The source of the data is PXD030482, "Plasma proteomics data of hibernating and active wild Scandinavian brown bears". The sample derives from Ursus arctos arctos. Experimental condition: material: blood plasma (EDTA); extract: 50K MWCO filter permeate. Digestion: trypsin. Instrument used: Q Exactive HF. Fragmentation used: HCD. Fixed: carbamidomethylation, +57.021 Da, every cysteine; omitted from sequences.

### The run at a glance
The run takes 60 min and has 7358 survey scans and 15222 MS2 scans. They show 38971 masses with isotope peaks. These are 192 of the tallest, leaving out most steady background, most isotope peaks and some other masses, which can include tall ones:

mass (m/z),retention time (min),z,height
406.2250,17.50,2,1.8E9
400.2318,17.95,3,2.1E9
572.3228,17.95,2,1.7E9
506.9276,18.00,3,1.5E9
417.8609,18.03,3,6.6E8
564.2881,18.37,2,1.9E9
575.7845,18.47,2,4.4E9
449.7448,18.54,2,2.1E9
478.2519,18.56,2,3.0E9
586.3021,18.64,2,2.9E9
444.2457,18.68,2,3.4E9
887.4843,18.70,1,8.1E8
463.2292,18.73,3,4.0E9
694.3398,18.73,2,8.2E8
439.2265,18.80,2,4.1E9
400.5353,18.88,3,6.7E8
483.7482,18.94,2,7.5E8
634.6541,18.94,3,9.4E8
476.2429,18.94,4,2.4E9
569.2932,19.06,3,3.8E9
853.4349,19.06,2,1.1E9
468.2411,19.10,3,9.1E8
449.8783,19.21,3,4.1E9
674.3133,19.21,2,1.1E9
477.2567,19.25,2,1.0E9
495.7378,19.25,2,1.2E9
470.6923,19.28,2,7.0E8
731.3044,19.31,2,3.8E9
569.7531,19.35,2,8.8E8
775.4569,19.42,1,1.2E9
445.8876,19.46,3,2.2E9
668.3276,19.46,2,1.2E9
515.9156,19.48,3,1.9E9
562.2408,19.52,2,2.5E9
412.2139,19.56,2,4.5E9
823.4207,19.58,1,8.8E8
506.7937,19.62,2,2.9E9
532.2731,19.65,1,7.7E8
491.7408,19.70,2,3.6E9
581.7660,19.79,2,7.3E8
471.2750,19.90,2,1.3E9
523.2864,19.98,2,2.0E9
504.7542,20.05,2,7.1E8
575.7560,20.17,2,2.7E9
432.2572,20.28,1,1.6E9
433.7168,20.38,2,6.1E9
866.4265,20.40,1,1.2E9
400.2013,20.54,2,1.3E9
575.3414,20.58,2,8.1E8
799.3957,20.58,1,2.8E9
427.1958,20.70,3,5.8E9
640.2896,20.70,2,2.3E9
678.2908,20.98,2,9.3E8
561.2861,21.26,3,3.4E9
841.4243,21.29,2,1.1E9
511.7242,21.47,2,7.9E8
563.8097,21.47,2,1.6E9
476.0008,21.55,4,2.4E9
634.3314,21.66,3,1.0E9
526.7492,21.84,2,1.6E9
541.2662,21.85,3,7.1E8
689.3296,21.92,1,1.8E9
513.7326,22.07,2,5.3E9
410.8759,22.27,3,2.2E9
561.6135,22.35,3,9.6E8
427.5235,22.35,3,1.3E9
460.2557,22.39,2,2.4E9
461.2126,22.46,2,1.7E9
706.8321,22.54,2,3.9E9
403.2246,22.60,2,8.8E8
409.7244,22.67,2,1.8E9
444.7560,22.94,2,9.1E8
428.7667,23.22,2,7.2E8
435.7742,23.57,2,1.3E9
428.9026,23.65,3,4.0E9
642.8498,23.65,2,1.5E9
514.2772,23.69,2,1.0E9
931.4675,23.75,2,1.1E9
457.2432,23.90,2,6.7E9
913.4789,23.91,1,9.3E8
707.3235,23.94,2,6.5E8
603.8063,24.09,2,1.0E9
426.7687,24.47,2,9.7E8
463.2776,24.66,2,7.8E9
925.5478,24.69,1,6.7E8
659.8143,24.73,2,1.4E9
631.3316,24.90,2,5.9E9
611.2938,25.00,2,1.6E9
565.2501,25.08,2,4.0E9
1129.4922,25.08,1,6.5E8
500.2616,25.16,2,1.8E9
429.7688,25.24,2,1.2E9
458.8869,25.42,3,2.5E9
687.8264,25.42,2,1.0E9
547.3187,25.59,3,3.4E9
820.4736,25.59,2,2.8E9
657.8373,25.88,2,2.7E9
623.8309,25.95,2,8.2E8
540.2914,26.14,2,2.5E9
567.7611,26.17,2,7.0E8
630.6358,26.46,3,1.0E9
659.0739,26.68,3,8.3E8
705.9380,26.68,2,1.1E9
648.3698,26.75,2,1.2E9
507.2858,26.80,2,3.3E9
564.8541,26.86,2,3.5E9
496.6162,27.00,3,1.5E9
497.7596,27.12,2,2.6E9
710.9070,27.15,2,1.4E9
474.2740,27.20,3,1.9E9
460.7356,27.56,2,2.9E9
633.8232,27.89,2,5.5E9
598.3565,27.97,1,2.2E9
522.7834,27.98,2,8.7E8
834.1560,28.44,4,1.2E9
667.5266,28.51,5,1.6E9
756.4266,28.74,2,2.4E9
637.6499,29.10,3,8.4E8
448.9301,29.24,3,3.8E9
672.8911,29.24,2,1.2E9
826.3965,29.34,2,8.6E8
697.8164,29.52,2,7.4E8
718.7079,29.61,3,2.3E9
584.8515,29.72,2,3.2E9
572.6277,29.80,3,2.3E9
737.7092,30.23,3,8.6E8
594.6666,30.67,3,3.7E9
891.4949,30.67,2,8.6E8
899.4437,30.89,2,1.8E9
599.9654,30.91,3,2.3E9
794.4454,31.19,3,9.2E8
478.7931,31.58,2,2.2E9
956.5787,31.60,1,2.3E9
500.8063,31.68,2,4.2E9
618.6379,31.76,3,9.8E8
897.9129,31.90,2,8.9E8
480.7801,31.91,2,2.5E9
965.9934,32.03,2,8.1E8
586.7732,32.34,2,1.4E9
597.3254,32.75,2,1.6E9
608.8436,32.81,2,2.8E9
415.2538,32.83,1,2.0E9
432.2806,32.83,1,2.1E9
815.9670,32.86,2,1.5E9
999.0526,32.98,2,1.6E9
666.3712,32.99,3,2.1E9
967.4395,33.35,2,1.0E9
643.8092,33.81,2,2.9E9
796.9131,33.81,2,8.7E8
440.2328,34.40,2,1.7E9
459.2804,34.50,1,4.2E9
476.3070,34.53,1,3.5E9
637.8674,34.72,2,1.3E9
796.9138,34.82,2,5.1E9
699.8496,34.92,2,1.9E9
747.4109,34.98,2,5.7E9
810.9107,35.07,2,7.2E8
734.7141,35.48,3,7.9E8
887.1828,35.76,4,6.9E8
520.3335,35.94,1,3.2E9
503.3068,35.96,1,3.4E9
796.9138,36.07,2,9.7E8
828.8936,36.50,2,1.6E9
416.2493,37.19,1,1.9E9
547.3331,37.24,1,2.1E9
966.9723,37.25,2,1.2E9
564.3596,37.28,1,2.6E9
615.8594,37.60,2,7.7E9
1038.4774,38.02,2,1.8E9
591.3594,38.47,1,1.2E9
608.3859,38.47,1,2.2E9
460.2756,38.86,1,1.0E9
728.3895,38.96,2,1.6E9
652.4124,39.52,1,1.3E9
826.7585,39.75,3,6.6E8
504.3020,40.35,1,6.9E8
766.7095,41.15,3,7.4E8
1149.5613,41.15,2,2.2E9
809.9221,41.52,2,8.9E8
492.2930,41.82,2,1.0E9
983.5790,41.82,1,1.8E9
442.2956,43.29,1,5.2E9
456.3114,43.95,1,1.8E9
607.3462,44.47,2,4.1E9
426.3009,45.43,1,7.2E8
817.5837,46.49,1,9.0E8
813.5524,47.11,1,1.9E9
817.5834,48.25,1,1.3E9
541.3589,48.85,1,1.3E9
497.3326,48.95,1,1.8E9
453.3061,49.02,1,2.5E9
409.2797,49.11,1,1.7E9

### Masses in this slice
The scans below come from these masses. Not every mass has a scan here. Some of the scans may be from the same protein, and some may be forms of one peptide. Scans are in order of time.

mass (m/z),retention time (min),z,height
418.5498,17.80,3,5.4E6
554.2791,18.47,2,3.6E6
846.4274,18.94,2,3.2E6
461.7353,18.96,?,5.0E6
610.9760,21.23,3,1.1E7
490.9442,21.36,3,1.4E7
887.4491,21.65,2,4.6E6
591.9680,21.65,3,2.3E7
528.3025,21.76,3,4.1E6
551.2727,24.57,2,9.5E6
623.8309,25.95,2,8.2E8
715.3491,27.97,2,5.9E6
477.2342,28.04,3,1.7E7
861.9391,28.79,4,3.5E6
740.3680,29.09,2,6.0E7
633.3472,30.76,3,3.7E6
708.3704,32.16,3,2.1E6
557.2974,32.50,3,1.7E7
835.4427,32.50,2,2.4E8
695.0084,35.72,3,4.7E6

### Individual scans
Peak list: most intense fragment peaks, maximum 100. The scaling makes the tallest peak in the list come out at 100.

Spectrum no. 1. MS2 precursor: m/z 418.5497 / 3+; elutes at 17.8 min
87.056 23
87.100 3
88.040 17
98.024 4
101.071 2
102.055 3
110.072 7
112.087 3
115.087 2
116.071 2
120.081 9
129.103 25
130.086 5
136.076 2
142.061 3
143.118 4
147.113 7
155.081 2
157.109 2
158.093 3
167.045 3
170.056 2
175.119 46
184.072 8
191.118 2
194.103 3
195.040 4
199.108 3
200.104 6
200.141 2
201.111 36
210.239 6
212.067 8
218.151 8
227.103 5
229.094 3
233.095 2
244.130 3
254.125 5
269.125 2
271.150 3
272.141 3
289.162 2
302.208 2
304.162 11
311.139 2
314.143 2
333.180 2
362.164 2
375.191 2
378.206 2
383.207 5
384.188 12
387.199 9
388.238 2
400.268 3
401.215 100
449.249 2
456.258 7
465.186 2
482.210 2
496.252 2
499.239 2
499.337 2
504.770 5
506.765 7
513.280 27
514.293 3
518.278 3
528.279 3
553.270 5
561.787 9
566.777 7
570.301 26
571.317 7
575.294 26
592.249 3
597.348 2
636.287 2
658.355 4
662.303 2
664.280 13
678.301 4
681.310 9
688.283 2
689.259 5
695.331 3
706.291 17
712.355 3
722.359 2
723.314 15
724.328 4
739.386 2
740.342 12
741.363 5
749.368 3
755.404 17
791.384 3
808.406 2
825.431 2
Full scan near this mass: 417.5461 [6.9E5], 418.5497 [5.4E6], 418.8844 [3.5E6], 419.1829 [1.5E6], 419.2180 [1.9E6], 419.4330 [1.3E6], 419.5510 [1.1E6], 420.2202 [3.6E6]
Candidates, best first: {"NNNRPSGIPER": "99%"}
Source protein: Ig-like domain-containing protein (A0A452U3T6, Ursus maritimus)
Labelled peaks: {"87.056": "a1", "102.055": "immonium E", "112.087": "immonium R-17", "157.109": "y1-18", "158.093": "y1-17", "175.119": "y1", "199.108": "int. PE-28", "201.111": "y3^2", "212.067": "b2-17", "227.103": "int. PE", "229.094": "b2", "271.150": "int. NR", "304.162": "y2", "362.164": "b7-17^2", "378.206": "y7^2", "383.207": "y3-18", "384.188": "y3-17", "401.215": "y3", "456.258": "y8^2", "482.210": "b4-17", "499.239": "b4", "504.770": "y9-17^2", "513.280": "y9^2", "561.787": "y10-17^2", "570.301": "y10^2", "571.317": "y5", "658.355": "y6", "723.314": "b7-17", "740.342": "b7", "755.404": "y7"}

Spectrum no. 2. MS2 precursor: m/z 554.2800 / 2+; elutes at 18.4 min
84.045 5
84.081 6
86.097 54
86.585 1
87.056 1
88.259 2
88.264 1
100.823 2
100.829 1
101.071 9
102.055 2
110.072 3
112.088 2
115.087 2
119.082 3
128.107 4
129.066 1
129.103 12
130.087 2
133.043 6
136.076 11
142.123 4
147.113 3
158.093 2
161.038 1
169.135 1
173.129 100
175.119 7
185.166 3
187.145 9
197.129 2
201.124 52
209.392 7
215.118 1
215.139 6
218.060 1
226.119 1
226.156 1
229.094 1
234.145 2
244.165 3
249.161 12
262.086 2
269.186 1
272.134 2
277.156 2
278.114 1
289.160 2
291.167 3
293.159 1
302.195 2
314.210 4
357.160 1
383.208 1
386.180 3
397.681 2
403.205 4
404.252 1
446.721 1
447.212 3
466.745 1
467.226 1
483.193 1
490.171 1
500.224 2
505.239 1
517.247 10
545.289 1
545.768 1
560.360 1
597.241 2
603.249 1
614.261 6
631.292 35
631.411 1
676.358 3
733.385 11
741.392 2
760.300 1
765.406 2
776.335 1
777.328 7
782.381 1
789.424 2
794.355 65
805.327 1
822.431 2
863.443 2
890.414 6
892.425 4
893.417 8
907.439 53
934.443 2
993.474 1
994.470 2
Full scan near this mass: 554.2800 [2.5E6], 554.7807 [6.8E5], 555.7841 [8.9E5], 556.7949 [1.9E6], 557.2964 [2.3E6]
Candidates, best first: {"TVIYNNNNR": "99%"}
Source protein: Ig-like domain-containing protein (A0A452TR36, Ursus maritimus)
Labelled peaks: {"86.097": "immonium L/I", "87.056": "immonium N", "112.088": "immonium R-17", "136.076": "immonium Y", "158.093": "y1-17", "173.129": "a2", "175.119": "y1", "201.124": "b2", "229.094": "int. NN", "249.161": "int. IY-28", "272.134": "y2-17", "277.156": "int. IY", "278.114": "int. YN", "289.160": "y2", "314.210": "b3", "386.180": "y3-17", "397.681": "y6^2", "403.205": "y3", "500.224": "y4-17", "505.239": "int. IYNN", "517.247": "y4", "545.768": "parent-17^2", "614.261": "y5-17", "631.292": "y5", "777.328": "y6-17", "794.355": "y6", "890.414": "y7-17", "907.439": "y7"}

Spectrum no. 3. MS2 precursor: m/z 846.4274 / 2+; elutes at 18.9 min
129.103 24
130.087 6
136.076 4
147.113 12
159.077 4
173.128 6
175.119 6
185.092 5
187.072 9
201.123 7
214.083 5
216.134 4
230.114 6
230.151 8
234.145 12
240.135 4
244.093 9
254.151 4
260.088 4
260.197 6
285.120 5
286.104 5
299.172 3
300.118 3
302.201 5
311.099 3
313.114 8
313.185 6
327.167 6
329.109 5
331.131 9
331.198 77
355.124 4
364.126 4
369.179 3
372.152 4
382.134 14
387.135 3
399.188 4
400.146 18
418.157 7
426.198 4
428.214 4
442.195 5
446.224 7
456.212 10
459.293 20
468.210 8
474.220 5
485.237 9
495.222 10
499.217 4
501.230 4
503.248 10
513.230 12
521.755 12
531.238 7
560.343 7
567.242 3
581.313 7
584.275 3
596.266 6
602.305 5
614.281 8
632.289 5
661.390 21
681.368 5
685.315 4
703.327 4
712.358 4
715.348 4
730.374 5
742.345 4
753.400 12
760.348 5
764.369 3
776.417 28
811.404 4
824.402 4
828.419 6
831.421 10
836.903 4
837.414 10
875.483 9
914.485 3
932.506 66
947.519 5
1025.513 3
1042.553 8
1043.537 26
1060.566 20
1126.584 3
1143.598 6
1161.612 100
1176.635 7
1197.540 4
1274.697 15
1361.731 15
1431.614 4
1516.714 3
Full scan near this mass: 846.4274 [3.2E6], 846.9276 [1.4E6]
Candidates, best first: {"ADGSSITQGVDTTKPSK": "75%"}
Labelled peaks: {"129.103": "y1-18", "130.087": "y1-17", "147.113": "y1", "159.077": "a2", "173.128": "int. SI-28", "185.092": "int. PS", "187.072": "b2", "201.123": "int. SI", "216.134": "y2-18", "230.114": "int. TQ", "230.151": "int. TK", "234.145": "y2", "244.093": "b3", "260.088": "int. DGS", "313.114": "b4-18", "313.185": "y3-18", "331.198": "y3", "400.146": "b5-18", "418.157": "b5", "446.224": "int. DTTK", "459.293": "y4", "503.248": "a6", "513.230": "b6-18", "531.238": "b6", "560.343": "y5", "581.313": "y11^2", "614.281": "b7-18", "632.289": "b7", "661.390": "y6", "681.368": "y13^2", "753.400": "y15^2", "760.348": "b8", "764.369": "b16-18^2", "776.417": "y7", "837.414": "parent-18^2", "875.483": "y8", "932.506": "y9", "1042.553": "y10-18", "1043.537": "y10-17", "1060.566": "y10", "1143.598": "y11-18", "1161.612": "y11", "1274.697": "y12", "1361.731": "y13"}

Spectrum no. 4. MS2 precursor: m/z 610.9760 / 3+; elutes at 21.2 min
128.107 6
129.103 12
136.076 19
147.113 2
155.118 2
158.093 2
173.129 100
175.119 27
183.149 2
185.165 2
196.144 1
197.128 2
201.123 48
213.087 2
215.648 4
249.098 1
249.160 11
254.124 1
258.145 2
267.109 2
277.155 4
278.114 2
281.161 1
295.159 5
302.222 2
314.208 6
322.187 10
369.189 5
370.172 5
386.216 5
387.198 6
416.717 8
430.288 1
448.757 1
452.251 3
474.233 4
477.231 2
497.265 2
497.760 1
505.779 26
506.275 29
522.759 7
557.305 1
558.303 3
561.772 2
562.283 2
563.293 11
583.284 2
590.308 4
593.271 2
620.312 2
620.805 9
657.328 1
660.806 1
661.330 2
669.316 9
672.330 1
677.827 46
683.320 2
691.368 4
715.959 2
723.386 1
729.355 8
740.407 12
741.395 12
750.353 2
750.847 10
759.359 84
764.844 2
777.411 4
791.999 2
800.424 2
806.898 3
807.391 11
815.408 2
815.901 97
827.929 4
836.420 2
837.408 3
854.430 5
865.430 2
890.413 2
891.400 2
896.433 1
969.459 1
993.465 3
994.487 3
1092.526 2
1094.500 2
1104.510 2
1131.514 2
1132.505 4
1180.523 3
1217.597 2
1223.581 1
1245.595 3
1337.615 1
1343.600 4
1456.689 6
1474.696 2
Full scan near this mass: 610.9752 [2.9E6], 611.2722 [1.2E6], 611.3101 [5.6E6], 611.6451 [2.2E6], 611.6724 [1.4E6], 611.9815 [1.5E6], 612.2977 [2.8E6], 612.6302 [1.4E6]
Compared with scan 2, the neutral mass is about 723.36 Da heavier. The peaks in common include that scan's b2, b3 and y1. Moved by the same mass, divided by the ion's charge: scan 2's y6^2 to 759.359 (y13^2 here).
Candidates, best first: {"TVIYNN[Deamidated]NNRPSGIPDR": "80%", "TVIYNNN[Deamidated]NRPSGIPDR": "10%", "TVIYN[Deamidated]NNNRPSGIPDR": "5%"}
Source protein: Ig-like domain-containing protein (A0A452TR36, Ursus maritimus)
Labelled peaks (best match): {"136.076": "immonium Y", "158.093": "y1-17", "173.129": "a2", "175.119": "y1", "201.123": "b2", "213.087": "int. PD", "249.160": "int. IY-28", "258.145": "int. SGI", "277.155": "int. IY", "278.114": "int. YN", "314.208": "b3", "369.189": "y3-18", "370.172": "y3-17", "387.198": "y3", "452.251": "int. PSGIP", "497.265": "y9-18^2", "497.760": "y9-17^2", "506.275": "y9^2", "557.305": "y5", "563.293": "y10^2", "620.805": "y11^2", "669.316": "y12-17^2", "677.827": "y12^2", "723.386": "y7-18", "741.395": "y7", "750.353": "y13-18^2", "750.847": "y13-17^2", "759.359": "y13^2", "806.898": "y14-18^2", "807.391": "y14-17^2", "815.901": "y14^2", "865.430": "y15^2", "1223.581": "y11-17", "1337.615": "y12-17"}

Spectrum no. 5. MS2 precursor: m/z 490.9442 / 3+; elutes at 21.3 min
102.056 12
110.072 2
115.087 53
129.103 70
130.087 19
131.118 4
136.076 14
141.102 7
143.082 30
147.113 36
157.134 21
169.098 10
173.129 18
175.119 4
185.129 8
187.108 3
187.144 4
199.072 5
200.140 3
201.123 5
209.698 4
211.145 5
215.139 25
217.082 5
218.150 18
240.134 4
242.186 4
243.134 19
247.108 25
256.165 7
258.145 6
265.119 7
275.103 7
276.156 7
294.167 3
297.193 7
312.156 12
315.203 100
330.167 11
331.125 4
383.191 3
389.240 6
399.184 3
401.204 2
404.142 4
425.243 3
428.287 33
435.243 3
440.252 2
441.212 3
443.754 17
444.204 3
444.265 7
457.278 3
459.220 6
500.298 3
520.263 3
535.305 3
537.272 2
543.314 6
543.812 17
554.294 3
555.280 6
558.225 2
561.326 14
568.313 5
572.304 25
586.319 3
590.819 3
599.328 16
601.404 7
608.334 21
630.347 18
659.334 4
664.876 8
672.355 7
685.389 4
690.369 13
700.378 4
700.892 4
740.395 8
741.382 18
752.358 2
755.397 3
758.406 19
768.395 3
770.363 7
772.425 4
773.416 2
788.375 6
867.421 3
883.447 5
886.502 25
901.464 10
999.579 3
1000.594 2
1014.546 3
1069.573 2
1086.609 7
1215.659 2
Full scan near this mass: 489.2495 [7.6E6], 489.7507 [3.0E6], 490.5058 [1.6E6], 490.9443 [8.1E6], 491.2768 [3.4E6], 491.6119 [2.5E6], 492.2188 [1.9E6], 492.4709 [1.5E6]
Candidates, best first: {"AAIESIKQSDIPAK": "99%"}
Source protein: Apolipoprotein C-I (APOC1, P0DPH6, Ursus maritimus)
Labelled peaks: {"102.056": "immonium E", "115.087": "a2", "129.103": "y1-18", "130.087": "y1-17", "141.102": "int. PA-28", "143.082": "b2", "147.113": "y1", "157.134": "int. AI-28", "169.098": "int. PA", "185.129": "int. AI", "199.072": "int. ES-18", "200.140": "y2-18", "201.123": "y2-17", "211.145": "int. IP", "215.139": "int. IE-28", "217.082": "int. ES", "218.150": "y2", "242.186": "int. IK", "243.134": "int. IE", "256.165": "b3", "297.193": "y3-18", "312.156": "int. IES-18", "315.203": "y3", "330.167": "int. IES", "331.125": "int. QSD", "401.204": "int. AIES", "428.287": "y4", "435.243": "y8-17^2", "443.754": "y8^2", "457.278": "int. SIKQ", "459.220": "int. KQSD", "500.298": "y9^2", "535.305": "y10-17^2", "543.314": "y5", "543.812": "y10^2", "599.328": "y11-18^2", "608.334": "y11^2", "630.347": "y6", "664.876": "y12^2", "740.395": "y7-18", "741.382": "y7-17", "758.406": "y7", "886.502": "y8", "999.579": "y9", "1086.609": "y10", "1215.659": "y11"}

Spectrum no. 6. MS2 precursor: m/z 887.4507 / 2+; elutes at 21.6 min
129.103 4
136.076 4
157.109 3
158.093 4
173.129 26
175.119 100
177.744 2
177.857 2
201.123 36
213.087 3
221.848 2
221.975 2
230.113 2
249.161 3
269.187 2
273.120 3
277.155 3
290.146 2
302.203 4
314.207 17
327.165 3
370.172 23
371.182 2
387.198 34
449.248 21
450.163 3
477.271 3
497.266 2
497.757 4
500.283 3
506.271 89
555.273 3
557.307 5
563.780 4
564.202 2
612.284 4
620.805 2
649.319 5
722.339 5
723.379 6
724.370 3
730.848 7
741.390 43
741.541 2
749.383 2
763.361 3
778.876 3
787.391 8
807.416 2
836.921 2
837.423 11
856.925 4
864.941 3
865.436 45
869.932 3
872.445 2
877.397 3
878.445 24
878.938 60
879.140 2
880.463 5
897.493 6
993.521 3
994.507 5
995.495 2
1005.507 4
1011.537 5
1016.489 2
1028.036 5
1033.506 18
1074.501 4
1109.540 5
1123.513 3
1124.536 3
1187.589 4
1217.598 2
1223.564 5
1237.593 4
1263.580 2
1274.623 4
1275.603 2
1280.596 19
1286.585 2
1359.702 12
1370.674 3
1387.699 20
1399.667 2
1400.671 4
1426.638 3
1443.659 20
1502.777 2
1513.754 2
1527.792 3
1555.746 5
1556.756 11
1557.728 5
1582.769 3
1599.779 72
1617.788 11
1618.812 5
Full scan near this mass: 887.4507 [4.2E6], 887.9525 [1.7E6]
Candidates, best first: {"TVIYGNS[Formyl]NRPSGIPDR": "90%"}
Source protein: a variant or close relative of Ig-like domain-containing protein (A0A452TR36, Ursus maritimus)
Labelled peaks: {"136.076": "immonium Y", "157.109": "y1-18", "158.093": "y1-17", "173.129": "a2", "175.119": "y1", "201.123": "b2", "213.087": "int. PD", "249.161": "int. IY-28", "273.120": "y2-17", "277.155": "int. IY", "290.146": "y2", "314.207": "b3", "370.172": "y3-17", "387.198": "y3", "449.248": "y8^2", "450.163": "int. YGNS[Formyl]", "477.271": "b4", "497.266": "y9-18^2", "497.757": "y9-17^2", "500.283": "y4", "506.271": "y9^2", "555.273": "y10-17^2", "557.307": "y5", "563.780": "y10^2", "620.805": "y11^2", "649.319": "y12^2", "722.339": "y13-17^2", "723.379": "y7-18", "730.848": "y13^2", "741.390": "y7", "763.361": "b7", "778.876": "y14-17^2", "787.391": "y14^2", "836.921": "y15^2", "877.397": "b8", "878.445": "parent-18^2", "878.938": "parent-17^2", "880.463": "y8-17", "897.493": "y8", "993.521": "y9-18", "994.507": "y9-17", "1005.507": "a9", "1011.537": "y9", "1016.489": "b9-17", "1033.506": "b9", "1109.540": "y10-17", "1217.598": "b11", "1274.623": "b12", "1280.596": "y12-17", "1359.702": "a13", "1370.674": "b13-17", "1387.699": "b13", "1443.659": "y13-17", "1556.756": "y14-17", "1599.779": "b15"}

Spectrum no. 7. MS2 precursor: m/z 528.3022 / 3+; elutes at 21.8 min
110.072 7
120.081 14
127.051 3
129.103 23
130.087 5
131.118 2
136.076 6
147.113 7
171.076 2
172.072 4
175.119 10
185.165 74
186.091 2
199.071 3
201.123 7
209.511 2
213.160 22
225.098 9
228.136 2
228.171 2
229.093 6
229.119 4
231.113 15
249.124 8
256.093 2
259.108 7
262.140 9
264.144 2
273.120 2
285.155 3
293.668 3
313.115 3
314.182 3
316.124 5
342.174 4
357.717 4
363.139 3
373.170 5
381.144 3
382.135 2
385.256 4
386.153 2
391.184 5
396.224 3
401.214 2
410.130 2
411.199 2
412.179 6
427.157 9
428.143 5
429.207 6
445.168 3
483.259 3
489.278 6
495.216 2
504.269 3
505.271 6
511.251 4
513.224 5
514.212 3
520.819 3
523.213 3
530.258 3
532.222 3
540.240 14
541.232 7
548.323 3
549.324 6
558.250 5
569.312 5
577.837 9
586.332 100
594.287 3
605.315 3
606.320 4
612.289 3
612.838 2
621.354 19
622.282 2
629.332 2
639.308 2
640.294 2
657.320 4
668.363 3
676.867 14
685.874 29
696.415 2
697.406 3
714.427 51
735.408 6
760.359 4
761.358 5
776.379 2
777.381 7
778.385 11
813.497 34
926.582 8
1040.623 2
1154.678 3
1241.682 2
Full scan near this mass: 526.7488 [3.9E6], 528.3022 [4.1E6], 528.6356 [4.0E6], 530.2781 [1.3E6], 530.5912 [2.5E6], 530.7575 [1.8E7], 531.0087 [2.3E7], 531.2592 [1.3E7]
Candidates, best first: {"LVESGGNLVKPGGSLR": "99%"}
Source protein: a variant or close relative of Ig-like domain-containing protein (A0A452Q8Q7, Ursus americanus)
Labelled peaks: {"172.072": "int. GN", "175.119": "y1", "185.165": "a2", "201.123": "int. SL", "213.160": "b2", "228.136": "int. NL", "228.171": "int. VK", "229.093": "int. GGN", "229.119": "int. VE", "285.155": "y6-17^2", "293.668": "y6^2", "316.124": "int. SGGN", "357.717": "y7^2", "373.170": "int. VESG", "489.278": "y5", "520.819": "y10^2", "549.324": "y11^2", "577.837": "y12^2", "586.332": "y6", "612.838": "y13-17^2", "621.354": "y13^2", "639.308": "b7-18", "640.294": "b7-17", "657.320": "b7", "676.867": "y14-18^2", "685.874": "y14^2", "696.415": "y7-18", "697.406": "y7-17", "714.427": "y7", "735.408": "y15^2", "813.497": "y8", "926.582": "y9", "1040.623": "y10"}

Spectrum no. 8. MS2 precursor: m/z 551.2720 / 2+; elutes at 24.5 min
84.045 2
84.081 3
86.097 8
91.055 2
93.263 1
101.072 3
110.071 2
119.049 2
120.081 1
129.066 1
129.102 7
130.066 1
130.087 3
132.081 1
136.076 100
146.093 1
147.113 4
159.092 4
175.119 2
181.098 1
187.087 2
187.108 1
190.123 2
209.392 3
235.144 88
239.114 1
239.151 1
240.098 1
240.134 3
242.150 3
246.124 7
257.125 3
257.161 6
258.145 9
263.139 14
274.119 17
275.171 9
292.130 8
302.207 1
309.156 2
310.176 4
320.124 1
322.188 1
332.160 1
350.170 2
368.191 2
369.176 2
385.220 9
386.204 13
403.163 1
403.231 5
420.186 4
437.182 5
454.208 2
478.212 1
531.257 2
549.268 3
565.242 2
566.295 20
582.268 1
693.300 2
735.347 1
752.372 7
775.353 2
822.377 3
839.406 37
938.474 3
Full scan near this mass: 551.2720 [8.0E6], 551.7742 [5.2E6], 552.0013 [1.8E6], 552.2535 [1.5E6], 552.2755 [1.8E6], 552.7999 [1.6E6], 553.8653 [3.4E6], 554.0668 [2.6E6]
Candidates, best first: {"YVSWYQQK": "99%"}
Source protein: Ig-like domain-containing protein (A0A452U3T6, Ursus maritimus)
Labelled peaks: {"84.045": "immonium Q-17", "84.081": "immonium K-17", "101.072": "immonium Q", "129.102": "y1-18", "130.087": "y1-17", "136.076": "immonium Y", "147.113": "y1", "159.092": "immonium W", "187.108": "int. VS", "235.144": "a2", "246.124": "int. SW-28", "257.125": "int. QQ", "257.161": "y2-18", "258.145": "y2-17", "263.139": "b2", "274.119": "int. SW", "275.171": "y2", "292.130": "int. YQ", "332.160": "b3-18", "350.170": "b3", "385.220": "y3-18", "386.204": "y3-17", "403.231": "y3", "420.186": "int. YQQ", "437.182": "int. SWY", "478.212": "int. WYQ", "549.268": "y4-17", "565.242": "int. SWYQ", "566.295": "y4", "735.347": "y5-17", "752.372": "y5", "822.377": "y6-17", "839.406": "y6", "938.474": "y7"}

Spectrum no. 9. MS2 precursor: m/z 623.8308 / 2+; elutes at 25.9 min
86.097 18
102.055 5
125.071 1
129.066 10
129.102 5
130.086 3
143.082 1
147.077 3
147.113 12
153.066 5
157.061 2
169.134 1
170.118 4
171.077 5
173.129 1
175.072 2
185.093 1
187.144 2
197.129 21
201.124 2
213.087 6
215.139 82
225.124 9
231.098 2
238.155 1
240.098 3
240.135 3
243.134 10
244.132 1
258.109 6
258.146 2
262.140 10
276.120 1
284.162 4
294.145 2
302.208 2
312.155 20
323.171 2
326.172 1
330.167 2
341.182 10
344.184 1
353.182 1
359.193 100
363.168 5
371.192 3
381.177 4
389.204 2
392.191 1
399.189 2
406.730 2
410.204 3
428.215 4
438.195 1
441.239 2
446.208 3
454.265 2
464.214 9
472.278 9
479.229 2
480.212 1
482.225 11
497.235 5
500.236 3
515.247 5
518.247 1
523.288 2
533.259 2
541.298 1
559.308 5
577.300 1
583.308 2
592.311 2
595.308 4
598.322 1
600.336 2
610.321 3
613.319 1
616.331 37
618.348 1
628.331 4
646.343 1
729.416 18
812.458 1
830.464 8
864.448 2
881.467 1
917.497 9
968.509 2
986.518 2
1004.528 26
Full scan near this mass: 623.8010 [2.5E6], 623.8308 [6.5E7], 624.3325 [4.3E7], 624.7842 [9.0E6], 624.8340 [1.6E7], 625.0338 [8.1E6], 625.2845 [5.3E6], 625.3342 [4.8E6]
Candidates, best first: {"EISSTLGSIPDK": "99%"}
Source protein: Apolipoprotein C-I (APOC1, P0DPH6, Ursus maritimus)
Labelled peaks: {"86.097": "immonium L/I", "102.055": "a1", "129.102": "y1-18", "130.086": "y1-17", "147.077": "int. SS-28", "147.113": "y1", "157.061": "int. SS-18", "173.129": "int. IS-28", "175.072": "int. SS", "185.093": "int. PD-28", "201.124": "int. IS", "213.087": "int. PD", "215.139": "a2", "225.124": "b2-18", "240.135": "int. LGS-18", "243.134": "b2", "244.132": "y2-18", "258.109": "int. SST-18", "258.146": "int. LGS", "262.140": "y2", "276.120": "int. SST", "312.155": "b3-18", "326.172": "int. IPD", "330.167": "b3", "341.182": "y3-18", "359.193": "y3", "389.204": "int. ISST", "399.189": "b4-18", "406.730": "y8-18^2", "454.265": "y4-18", "472.278": "y4", "500.236": "b5-18", "518.247": "b5", "541.298": "y5-18", "559.308": "y5", "598.322": "y6-18", "613.319": "b6-18", "616.331": "y6", "729.416": "y7", "812.458": "y8-18", "830.464": "y8", "917.497": "y9", "986.518": "y10-18", "1004.528": "y10"}

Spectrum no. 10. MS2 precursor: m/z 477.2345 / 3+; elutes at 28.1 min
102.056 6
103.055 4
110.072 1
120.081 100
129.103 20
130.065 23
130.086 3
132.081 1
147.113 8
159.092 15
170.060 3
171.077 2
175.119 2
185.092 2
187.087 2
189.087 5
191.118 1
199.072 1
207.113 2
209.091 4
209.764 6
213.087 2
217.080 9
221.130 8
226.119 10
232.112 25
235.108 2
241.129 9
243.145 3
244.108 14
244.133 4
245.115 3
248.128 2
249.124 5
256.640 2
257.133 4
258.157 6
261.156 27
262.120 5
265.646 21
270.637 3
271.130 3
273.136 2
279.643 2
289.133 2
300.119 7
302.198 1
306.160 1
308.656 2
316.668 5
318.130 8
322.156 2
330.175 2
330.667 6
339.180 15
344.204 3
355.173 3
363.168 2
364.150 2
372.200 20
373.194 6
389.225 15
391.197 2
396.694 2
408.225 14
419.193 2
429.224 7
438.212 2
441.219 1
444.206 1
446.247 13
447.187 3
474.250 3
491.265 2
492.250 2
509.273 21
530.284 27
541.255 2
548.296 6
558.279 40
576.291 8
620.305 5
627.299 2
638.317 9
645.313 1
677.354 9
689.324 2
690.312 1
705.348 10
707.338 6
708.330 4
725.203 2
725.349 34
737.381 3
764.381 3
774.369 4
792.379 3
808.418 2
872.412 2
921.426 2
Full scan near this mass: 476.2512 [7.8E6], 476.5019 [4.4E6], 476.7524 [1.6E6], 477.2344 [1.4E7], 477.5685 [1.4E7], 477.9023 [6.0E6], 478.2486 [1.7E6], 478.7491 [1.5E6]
Candidates, best first: {"TRNWFSETFNK": "99%"}
Source protein: Apolipoprotein C-I (APOC1, P0DPH6, Ursus maritimus)
Labelled peaks: {"102.056": "immonium E", "120.081": "immonium F", "129.103": "y1-18", "130.086": "y1-17", "147.113": "y1", "159.092": "immonium W", "189.087": "int. SE-28", "199.072": "int. SE-18", "207.113": "int. FS-28", "217.080": "int. SE", "221.130": "int. TF-28", "235.108": "int. FS", "241.129": "b2-17", "243.145": "y2-18", "249.124": "int. TF", "258.157": "b2", "261.156": "y2", "262.120": "int. FN", "270.637": "b4-18^2", "271.130": "b4-17^2", "279.643": "b4^2", "300.119": "int. SET-18", "318.130": "int. SET", "344.204": "a3", "355.173": "b3-17", "363.168": "int. TFN", "364.150": "int. FSE", "372.200": "b3", "391.197": "y3-17", "396.694": "b6^2", "408.225": "y3", "491.265": "y4-18", "492.250": "y4-17", "509.273": "y4", "530.284": "a4", "541.255": "b4-17", "558.279": "b4", "620.305": "y5-18", "638.317": "y5", "677.354": "a5", "705.348": "b5", "707.338": "y6-18", "725.349": "y6", "764.381": "a6", "774.369": "b6-18", "792.379": "b6", "872.412": "y7", "921.426": "b7"}

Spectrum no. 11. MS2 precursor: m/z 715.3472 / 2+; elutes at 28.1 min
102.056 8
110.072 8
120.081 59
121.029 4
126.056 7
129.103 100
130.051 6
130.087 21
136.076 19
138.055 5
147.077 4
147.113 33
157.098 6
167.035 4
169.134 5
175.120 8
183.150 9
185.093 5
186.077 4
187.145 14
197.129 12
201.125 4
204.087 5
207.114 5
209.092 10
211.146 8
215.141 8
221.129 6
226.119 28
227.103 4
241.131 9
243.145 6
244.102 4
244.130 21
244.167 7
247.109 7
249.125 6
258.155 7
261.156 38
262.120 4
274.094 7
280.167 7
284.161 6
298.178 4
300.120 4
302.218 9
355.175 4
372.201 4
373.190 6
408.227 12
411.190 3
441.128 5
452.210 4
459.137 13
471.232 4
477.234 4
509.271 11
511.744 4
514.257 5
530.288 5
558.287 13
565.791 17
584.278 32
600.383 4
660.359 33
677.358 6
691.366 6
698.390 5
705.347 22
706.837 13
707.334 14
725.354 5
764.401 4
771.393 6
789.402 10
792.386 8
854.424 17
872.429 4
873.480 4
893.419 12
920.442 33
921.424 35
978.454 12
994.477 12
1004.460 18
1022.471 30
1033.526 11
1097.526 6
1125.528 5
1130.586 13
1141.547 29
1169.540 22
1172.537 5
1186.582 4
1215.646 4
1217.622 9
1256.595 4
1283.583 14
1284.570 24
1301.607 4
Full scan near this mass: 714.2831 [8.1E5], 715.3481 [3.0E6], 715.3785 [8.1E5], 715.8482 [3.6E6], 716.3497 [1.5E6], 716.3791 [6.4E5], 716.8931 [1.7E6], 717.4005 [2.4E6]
The same neutral mass as scan 10, in a different charge state and at about the same time. Shared peaks include that scan's b6, b7, y1, y2, y3, y4, y6 and y7.
Candidates, best first: {"TRNWFSETFNK": "99%"}
Source protein: Apolipoprotein C-I (APOC1, P0DPH6, Ursus maritimus)
Labelled peaks: {"102.056": "immonium E", "120.081": "immonium F", "129.103": "y1-18", "130.087": "y1-17", "147.113": "y1", "241.131": "b2-17", "243.145": "y2-18", "244.130": "y2-17", "258.155": "b2", "261.156": "y2", "355.175": "b3-17", "372.201": "b3", "408.227": "y3", "452.210": "b7-18^2", "509.271": "y4", "511.744": "b8^2", "530.288": "a4", "558.287": "b4", "677.358": "a5", "705.347": "b5", "706.837": "parent-17^2", "707.334": "y6-18", "725.354": "y6", "792.386": "b6", "872.429": "y7", "921.424": "b7", "994.477": "a8", "1004.460": "b8-18", "1022.471": "b8", "1141.547": "a9", "1169.540": "b9", "1172.537": "y9", "1283.583": "b10"}

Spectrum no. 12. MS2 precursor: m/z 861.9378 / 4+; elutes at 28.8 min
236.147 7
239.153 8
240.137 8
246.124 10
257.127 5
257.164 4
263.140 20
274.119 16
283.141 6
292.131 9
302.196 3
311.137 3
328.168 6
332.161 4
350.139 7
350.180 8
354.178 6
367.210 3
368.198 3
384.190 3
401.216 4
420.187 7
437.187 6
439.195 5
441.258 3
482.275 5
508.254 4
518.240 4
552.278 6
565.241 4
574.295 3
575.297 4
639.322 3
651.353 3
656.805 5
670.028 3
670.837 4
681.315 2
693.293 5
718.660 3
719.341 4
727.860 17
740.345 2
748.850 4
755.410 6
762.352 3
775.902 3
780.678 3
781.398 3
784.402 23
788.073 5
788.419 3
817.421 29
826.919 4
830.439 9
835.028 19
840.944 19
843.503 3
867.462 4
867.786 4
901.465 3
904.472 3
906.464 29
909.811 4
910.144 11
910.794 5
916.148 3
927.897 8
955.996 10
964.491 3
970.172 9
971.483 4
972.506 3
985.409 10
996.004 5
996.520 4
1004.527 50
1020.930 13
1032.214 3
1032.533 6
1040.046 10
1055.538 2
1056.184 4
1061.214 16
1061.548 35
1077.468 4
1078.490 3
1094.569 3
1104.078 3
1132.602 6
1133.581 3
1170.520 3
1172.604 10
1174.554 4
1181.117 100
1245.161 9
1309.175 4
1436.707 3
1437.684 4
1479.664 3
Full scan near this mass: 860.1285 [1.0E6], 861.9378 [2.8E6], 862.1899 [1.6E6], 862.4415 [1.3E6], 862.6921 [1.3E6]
Candidates, best first: {"YVSWYQQKPGQAPVMIINSNNNRPSGIPER at M+1": "80%", "YVSWYQ[Deamidated]QKPGQAPVMIINSNNNRPSGIPER": "5%"}
Source protein: Ig-like domain-containing protein (A0A452U3T6, Ursus maritimus)
Labelled peaks (best match): {"246.124": "int. SW-28", "257.127": "int. QQ", "257.164": "int. QK", "263.140": "b2", "274.119": "int. SW", "283.141": "int. PGQ", "292.131": "int. YQ", "328.168": "int. PVM", "332.161": "b3-18", "354.178": "int. PGQA", "384.190": "y3-17", "401.216": "y3", "420.187": "int. YQQ", "441.258": "int. PVMI", "482.275": "int. QQKP", "518.240": "b4-18", "565.241": "int. SWYQ", "670.028": "y18^3", "670.837": "y12^2", "681.315": "b5-18", "719.341": "y13-17^2", "727.860": "y13^2", "755.410": "y7", "775.902": "y14-17^2", "784.402": "y14^2", "830.439": "y23^3", "840.944": "y15^2", "906.464": "y16^2", "955.996": "y17^2", "970.172": "y26^3", "996.004": "y18-17^2", "1004.527": "y18^2", "1040.046": "y19^2", "1061.214": "y28^3", "1061.548": "y28^3 M+1", "1104.078": "y20^2", "1132.602": "y21^2", "1172.604": "y22-17^2", "1181.117": "y22^2", "1245.161": "y23^2", "1309.175": "y24^2", "1436.707": "b12", "1437.684": "y13-17"}

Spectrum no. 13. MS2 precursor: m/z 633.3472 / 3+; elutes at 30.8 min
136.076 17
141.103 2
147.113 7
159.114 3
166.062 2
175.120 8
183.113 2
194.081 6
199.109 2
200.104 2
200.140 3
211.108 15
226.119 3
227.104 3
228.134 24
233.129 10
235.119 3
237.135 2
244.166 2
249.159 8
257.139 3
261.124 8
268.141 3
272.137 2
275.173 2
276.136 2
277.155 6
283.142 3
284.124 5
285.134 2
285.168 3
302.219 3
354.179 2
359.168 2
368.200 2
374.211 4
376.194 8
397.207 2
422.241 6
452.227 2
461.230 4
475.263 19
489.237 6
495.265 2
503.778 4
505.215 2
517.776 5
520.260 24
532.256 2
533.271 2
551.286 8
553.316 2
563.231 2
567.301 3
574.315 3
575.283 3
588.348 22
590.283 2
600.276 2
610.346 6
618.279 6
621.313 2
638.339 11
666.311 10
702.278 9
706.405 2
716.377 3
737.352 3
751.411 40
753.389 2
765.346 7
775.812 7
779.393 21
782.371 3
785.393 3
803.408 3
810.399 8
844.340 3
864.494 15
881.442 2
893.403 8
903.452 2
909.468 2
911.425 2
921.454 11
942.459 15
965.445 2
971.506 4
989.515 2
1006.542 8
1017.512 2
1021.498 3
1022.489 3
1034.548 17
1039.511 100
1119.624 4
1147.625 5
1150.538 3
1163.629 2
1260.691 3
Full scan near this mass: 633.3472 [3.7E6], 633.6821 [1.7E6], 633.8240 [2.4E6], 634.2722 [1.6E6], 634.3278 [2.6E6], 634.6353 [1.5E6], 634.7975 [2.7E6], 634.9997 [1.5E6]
Candidates, best first: {"[Formyl]-QKPGQAPEGLIYLVSNR": "85%"}
Source protein: Ig-like domain-containing protein (A0A452TSE4, Ursus maritimus)
Labelled peaks: {"136.076": "immonium Y", "175.120": "y1", "272.137": "y2-17", "283.142": "int. PGQ", "284.124": "int. PEG", "354.179": "int. PGQA", "359.168": "y3-17", "368.200": "b7^2", "376.194": "y3", "397.207": "int. PEGL", "452.227": "b9-18^2", "461.230": "b9^2", "475.263": "y4", "517.776": "b10^2", "574.315": "b11^2", "588.348": "y5", "751.411": "y6", "753.389": "b14-17^2", "864.494": "y7", "921.454": "b9", "1017.512": "b10-17", "1119.624": "a11", "1147.625": "b11", "1163.629": "y10", "1260.691": "y11"}

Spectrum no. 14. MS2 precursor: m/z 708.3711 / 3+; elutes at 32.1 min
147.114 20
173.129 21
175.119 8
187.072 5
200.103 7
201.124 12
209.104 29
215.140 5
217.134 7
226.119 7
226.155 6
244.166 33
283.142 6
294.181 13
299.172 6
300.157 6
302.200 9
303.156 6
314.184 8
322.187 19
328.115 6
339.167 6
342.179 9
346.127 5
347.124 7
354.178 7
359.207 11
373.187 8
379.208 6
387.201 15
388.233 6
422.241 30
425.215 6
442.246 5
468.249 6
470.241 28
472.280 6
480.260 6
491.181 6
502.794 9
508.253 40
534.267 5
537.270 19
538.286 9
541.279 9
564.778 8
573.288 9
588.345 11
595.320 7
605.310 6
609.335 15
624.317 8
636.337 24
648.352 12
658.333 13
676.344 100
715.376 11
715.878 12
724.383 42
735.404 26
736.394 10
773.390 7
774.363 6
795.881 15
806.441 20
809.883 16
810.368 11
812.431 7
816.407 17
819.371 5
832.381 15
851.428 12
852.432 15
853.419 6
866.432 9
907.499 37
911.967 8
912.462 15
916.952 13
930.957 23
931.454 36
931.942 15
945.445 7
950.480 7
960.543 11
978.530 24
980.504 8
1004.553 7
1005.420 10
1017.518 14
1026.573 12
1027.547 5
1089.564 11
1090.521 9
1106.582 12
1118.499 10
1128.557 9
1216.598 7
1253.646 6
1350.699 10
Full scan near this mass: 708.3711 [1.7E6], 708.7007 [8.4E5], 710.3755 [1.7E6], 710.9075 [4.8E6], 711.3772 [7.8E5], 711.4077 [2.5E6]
Candidates, best first: {"AHIGEPAPPFQATAVVDGAFK": "99%"}
Source protein: Peroxiredoxin-2 (PRDX2, A0A452RZM5, Ursus americanus)
Labelled peaks: {"147.114": "y1", "187.072": "int. GE", "200.103": "int. QA", "209.104": "b2", "294.181": "y2", "300.157": "int. IGE", "303.156": "b6^2", "322.187": "b3", "342.179": "int. PPF", "359.207": "y7-18^2", "373.187": "int. PFQ", "379.208": "b4", "387.201": "b8^2", "422.241": "y4", "470.241": "int. PPFQ", "480.260": "a5", "508.253": "b5", "537.270": "y5", "541.279": "int. PPFQA", "564.778": "b11-17^2", "573.288": "b11^2", "605.310": "b6", "636.337": "y6", "648.352": "a7", "658.333": "b7-18", "676.344": "b7", "715.376": "y14-18^2", "715.878": "y14-17^2", "724.383": "y14^2", "735.404": "y7", "773.390": "b8", "806.441": "y8", "851.428": "b17^2", "852.432": "b9-18", "907.499": "y9", "978.530": "y10", "1017.518": "b10", "1089.564": "y11-17", "1106.582": "y11", "1128.557": "b11-17", "1216.598": "b12", "1253.646": "y12", "1350.699": "y13"}

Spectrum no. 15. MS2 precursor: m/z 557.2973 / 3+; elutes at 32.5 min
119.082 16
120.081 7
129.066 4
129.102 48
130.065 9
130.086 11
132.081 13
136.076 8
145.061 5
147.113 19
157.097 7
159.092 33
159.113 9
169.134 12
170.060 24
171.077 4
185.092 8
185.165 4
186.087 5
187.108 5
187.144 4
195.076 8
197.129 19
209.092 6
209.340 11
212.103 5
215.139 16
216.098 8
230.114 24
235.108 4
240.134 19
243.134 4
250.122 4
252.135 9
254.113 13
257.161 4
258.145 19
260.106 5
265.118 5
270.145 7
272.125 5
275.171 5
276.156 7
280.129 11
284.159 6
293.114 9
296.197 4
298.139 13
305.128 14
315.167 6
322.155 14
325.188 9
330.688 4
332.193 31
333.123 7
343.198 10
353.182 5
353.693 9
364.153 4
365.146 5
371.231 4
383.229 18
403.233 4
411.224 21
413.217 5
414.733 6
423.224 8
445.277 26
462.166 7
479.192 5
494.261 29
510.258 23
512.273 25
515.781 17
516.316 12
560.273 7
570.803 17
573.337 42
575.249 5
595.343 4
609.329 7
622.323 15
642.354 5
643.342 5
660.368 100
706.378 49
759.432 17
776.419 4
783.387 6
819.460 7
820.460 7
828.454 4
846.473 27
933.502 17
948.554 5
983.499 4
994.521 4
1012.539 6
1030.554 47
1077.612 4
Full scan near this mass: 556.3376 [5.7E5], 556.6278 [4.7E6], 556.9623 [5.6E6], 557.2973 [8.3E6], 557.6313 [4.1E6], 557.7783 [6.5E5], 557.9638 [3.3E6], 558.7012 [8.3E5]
Candidates, best first: {"[Gln->pyro-Glu]-QSVLTQPSSVSGALGQK": "99%"}
Source protein: Ig-like domain-containing protein (A0A452TR36, Ursus maritimus)
Labelled peaks: {"129.066": "int. GA", "129.102": "y1-18", "130.086": "y1-17", "145.061": "int. SG", "147.113": "y1", "157.097": "int. PS-28", "159.113": "int. SV-28", "171.077": "a2", "185.092": "int. PS", "186.087": "int. GQ", "187.108": "int. SV", "187.144": "int. LT-28", "197.129": "int. LT-18", "212.103": "int. TQ-18", "215.139": "int. LT", "216.098": "int. SGA", "230.114": "int. TQ", "254.113": "int. PSS-18", "257.161": "y2-18", "258.145": "y2-17", "270.145": "a3", "272.125": "int. PSS", "275.171": "y2", "280.129": "b3-18", "298.139": "b3", "315.167": "y3-17", "325.188": "int. LTQ-18", "330.688": "y7^2", "332.193": "y3", "343.198": "int. LTQ", "383.229": "a4", "411.224": "b4", "414.733": "y9-18^2", "445.277": "y4", "494.261": "b5-18", "512.273": "b5", "515.781": "y11^2", "516.316": "y5", "570.803": "y12-18^2", "573.337": "y6", "622.323": "b6-18", "642.354": "y7-18", "643.342": "y7-17", "660.368": "y7", "759.432": "y8", "828.454": "y9-18", "846.473": "y9", "933.502": "y10", "1012.539": "y11-18", "1030.554": "y11"}

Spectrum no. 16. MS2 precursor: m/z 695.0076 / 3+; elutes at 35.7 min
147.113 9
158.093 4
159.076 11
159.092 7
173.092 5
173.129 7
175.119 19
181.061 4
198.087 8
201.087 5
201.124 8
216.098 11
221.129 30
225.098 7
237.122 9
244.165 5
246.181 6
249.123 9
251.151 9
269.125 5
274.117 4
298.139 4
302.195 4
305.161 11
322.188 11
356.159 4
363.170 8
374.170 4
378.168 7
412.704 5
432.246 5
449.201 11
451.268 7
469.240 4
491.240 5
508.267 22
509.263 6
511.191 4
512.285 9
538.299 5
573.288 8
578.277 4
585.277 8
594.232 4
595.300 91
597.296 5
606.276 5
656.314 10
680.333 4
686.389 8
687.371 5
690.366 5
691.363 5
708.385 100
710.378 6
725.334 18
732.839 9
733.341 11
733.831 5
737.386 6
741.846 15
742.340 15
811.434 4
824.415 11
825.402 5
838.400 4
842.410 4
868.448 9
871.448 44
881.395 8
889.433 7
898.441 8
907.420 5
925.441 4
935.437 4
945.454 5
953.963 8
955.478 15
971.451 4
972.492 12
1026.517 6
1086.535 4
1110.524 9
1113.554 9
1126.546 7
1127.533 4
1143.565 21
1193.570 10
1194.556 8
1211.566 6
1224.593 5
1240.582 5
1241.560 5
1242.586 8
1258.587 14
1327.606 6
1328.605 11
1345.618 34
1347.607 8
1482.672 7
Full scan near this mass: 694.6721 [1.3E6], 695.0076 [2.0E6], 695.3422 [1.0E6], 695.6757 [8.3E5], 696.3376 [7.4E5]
Candidates, best first: {"ASQSLLHSN[Deamidated]GNTYLSWFR at M+1": "90%"}
Source protein: Ig-like domain-containing protein (A0A452TSE4, Ursus maritimus)
Labelled peaks: {"158.093": "y1-17", "159.076": "b2", "159.092": "immonium W", "173.129": "int. SL-28", "175.119": "y1", "198.087": "int. SQ-18", "201.124": "int. SL", "216.098": "int. SQ", "225.098": "int. HS", "251.151": "int. LH", "269.125": "b3-18", "274.117": "int. SW", "305.161": "y2-17", "322.188": "y2", "356.159": "b4-18", "374.170": "b4", "451.268": "int. SLLH", "469.240": "b5-18", "491.240": "y3-17", "508.267": "y3", "578.277": "y4-17", "595.300": "y4", "690.366": "y5-18", "691.363": "y5-17", "708.385": "y5", "732.839": "y12-18^2", "733.341": "y12-18^2 M+1", "737.386": "b7", "741.846": "y12^2", "824.415": "b8", "871.448": "y6", "889.433": "y15-18^2", "898.441": "y15^2", "945.454": "b17-18^2", "953.963": "y16-17^2", "955.478": "y7-17", "972.492": "y7", "1086.535": "y8", "1110.524": "b11", "1126.546": "y9-17", "1143.565": "y9", "1193.570": "b12-18", "1194.556": "b12-17", "1211.566": "b12", "1240.582": "y10-18", "1241.560": "y10-17", "1258.587": "y10", "1327.606": "y11-18", "1328.605": "y11-17", "1345.618": "y11", "1482.672": "y12"}

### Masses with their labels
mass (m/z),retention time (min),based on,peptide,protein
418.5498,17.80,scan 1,NNNRPSGIPER,Ig-like domain-containing protein (A0A452U3T6)
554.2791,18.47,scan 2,TVIYNNNNR,Ig-like domain-containing protein (A0A452TR36)
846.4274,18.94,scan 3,ADGSSITQGVDTTKPSK (uncertain),-
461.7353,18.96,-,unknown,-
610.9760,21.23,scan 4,TVIYNN[Deamidated]NNRPSGIPDR (site uncertain),Ig-like domain-containing protein (A0A452TR36)
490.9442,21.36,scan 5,AAIESIKQSDIPAK,APOC1
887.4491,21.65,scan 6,TVIYGNS[Formyl]NRPSGIPDR,a variant or close relative of Ig-like domain-containing protein (A0A452TR36)
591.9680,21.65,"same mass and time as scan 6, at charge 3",TVIYGNS[Formyl]NRPSGIPDR,a variant or close relative of Ig-like domain-containing protein (A0A452TR36)
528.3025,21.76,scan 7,LVESGGNLVKPGGSLR,a variant or close relative of Ig-like domain-containing protein (A0A452Q8Q7)
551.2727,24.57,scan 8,YVSWYQQK,Ig-like domain-containing protein (A0A452U3T6)
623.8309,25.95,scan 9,EISSTLGSIPDK,APOC1
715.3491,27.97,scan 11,TRNWFSETFNK,APOC1
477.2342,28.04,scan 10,TRNWFSETFNK,APOC1
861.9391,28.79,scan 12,YVSWYQQKPGQAPVMIINSNNNRPSGIPER at M+1 (uncertain),Ig-like domain-containing protein (A0A452U3T6)
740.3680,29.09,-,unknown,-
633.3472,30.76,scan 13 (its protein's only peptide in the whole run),[Formyl]-QKPGQAPEGLIYLVSNR,Ig-like domain-containing protein (A0A452TSE4) (rests on one peptide)
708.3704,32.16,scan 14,AHIGEPAPPFQATAVVDGAFK,PRDX2
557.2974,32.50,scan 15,[Gln->pyro-Glu]-QSVLTQPSSVSGALGQK,Ig-like domain-containing protein (A0A452TR36)
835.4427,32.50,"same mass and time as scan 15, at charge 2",[Gln->pyro-Glu]-QSVLTQPSSVSGALGQK,Ig-like domain-containing protein (A0A452TR36)
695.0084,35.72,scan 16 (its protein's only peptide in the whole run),ASQSLLHSN[Deamidated]GNTYLSWFR at M+1,Ig-like domain-containing protein (A0A452TSE4) (rests on one peptide)

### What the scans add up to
- Scans 1, 8 and 12: 3 peptides of Ig-like domain-containing protein (A0A452U3T6, Ursus maritimus). These scans cover residues 50-79 of its 117 residues.
- Scans 2, 4, 6 and 15: 4 peptides of Ig-like domain-containing protein (A0A452TR36, Ursus maritimus) or of its close relatives.
- Scans 5, 9, 10 and 11: 3 peptides of Apolipoprotein C-I (APOC1, P0DPH6, Ursus maritimus). These scans cover residues 29-40 and 54-78 of its 88 residues.
- Scans 13 and 16: 2 peptides of Ig-like domain-containing protein (A0A452TSE4, Ursus maritimus). These scans cover residues 45-79 of its 151 residues.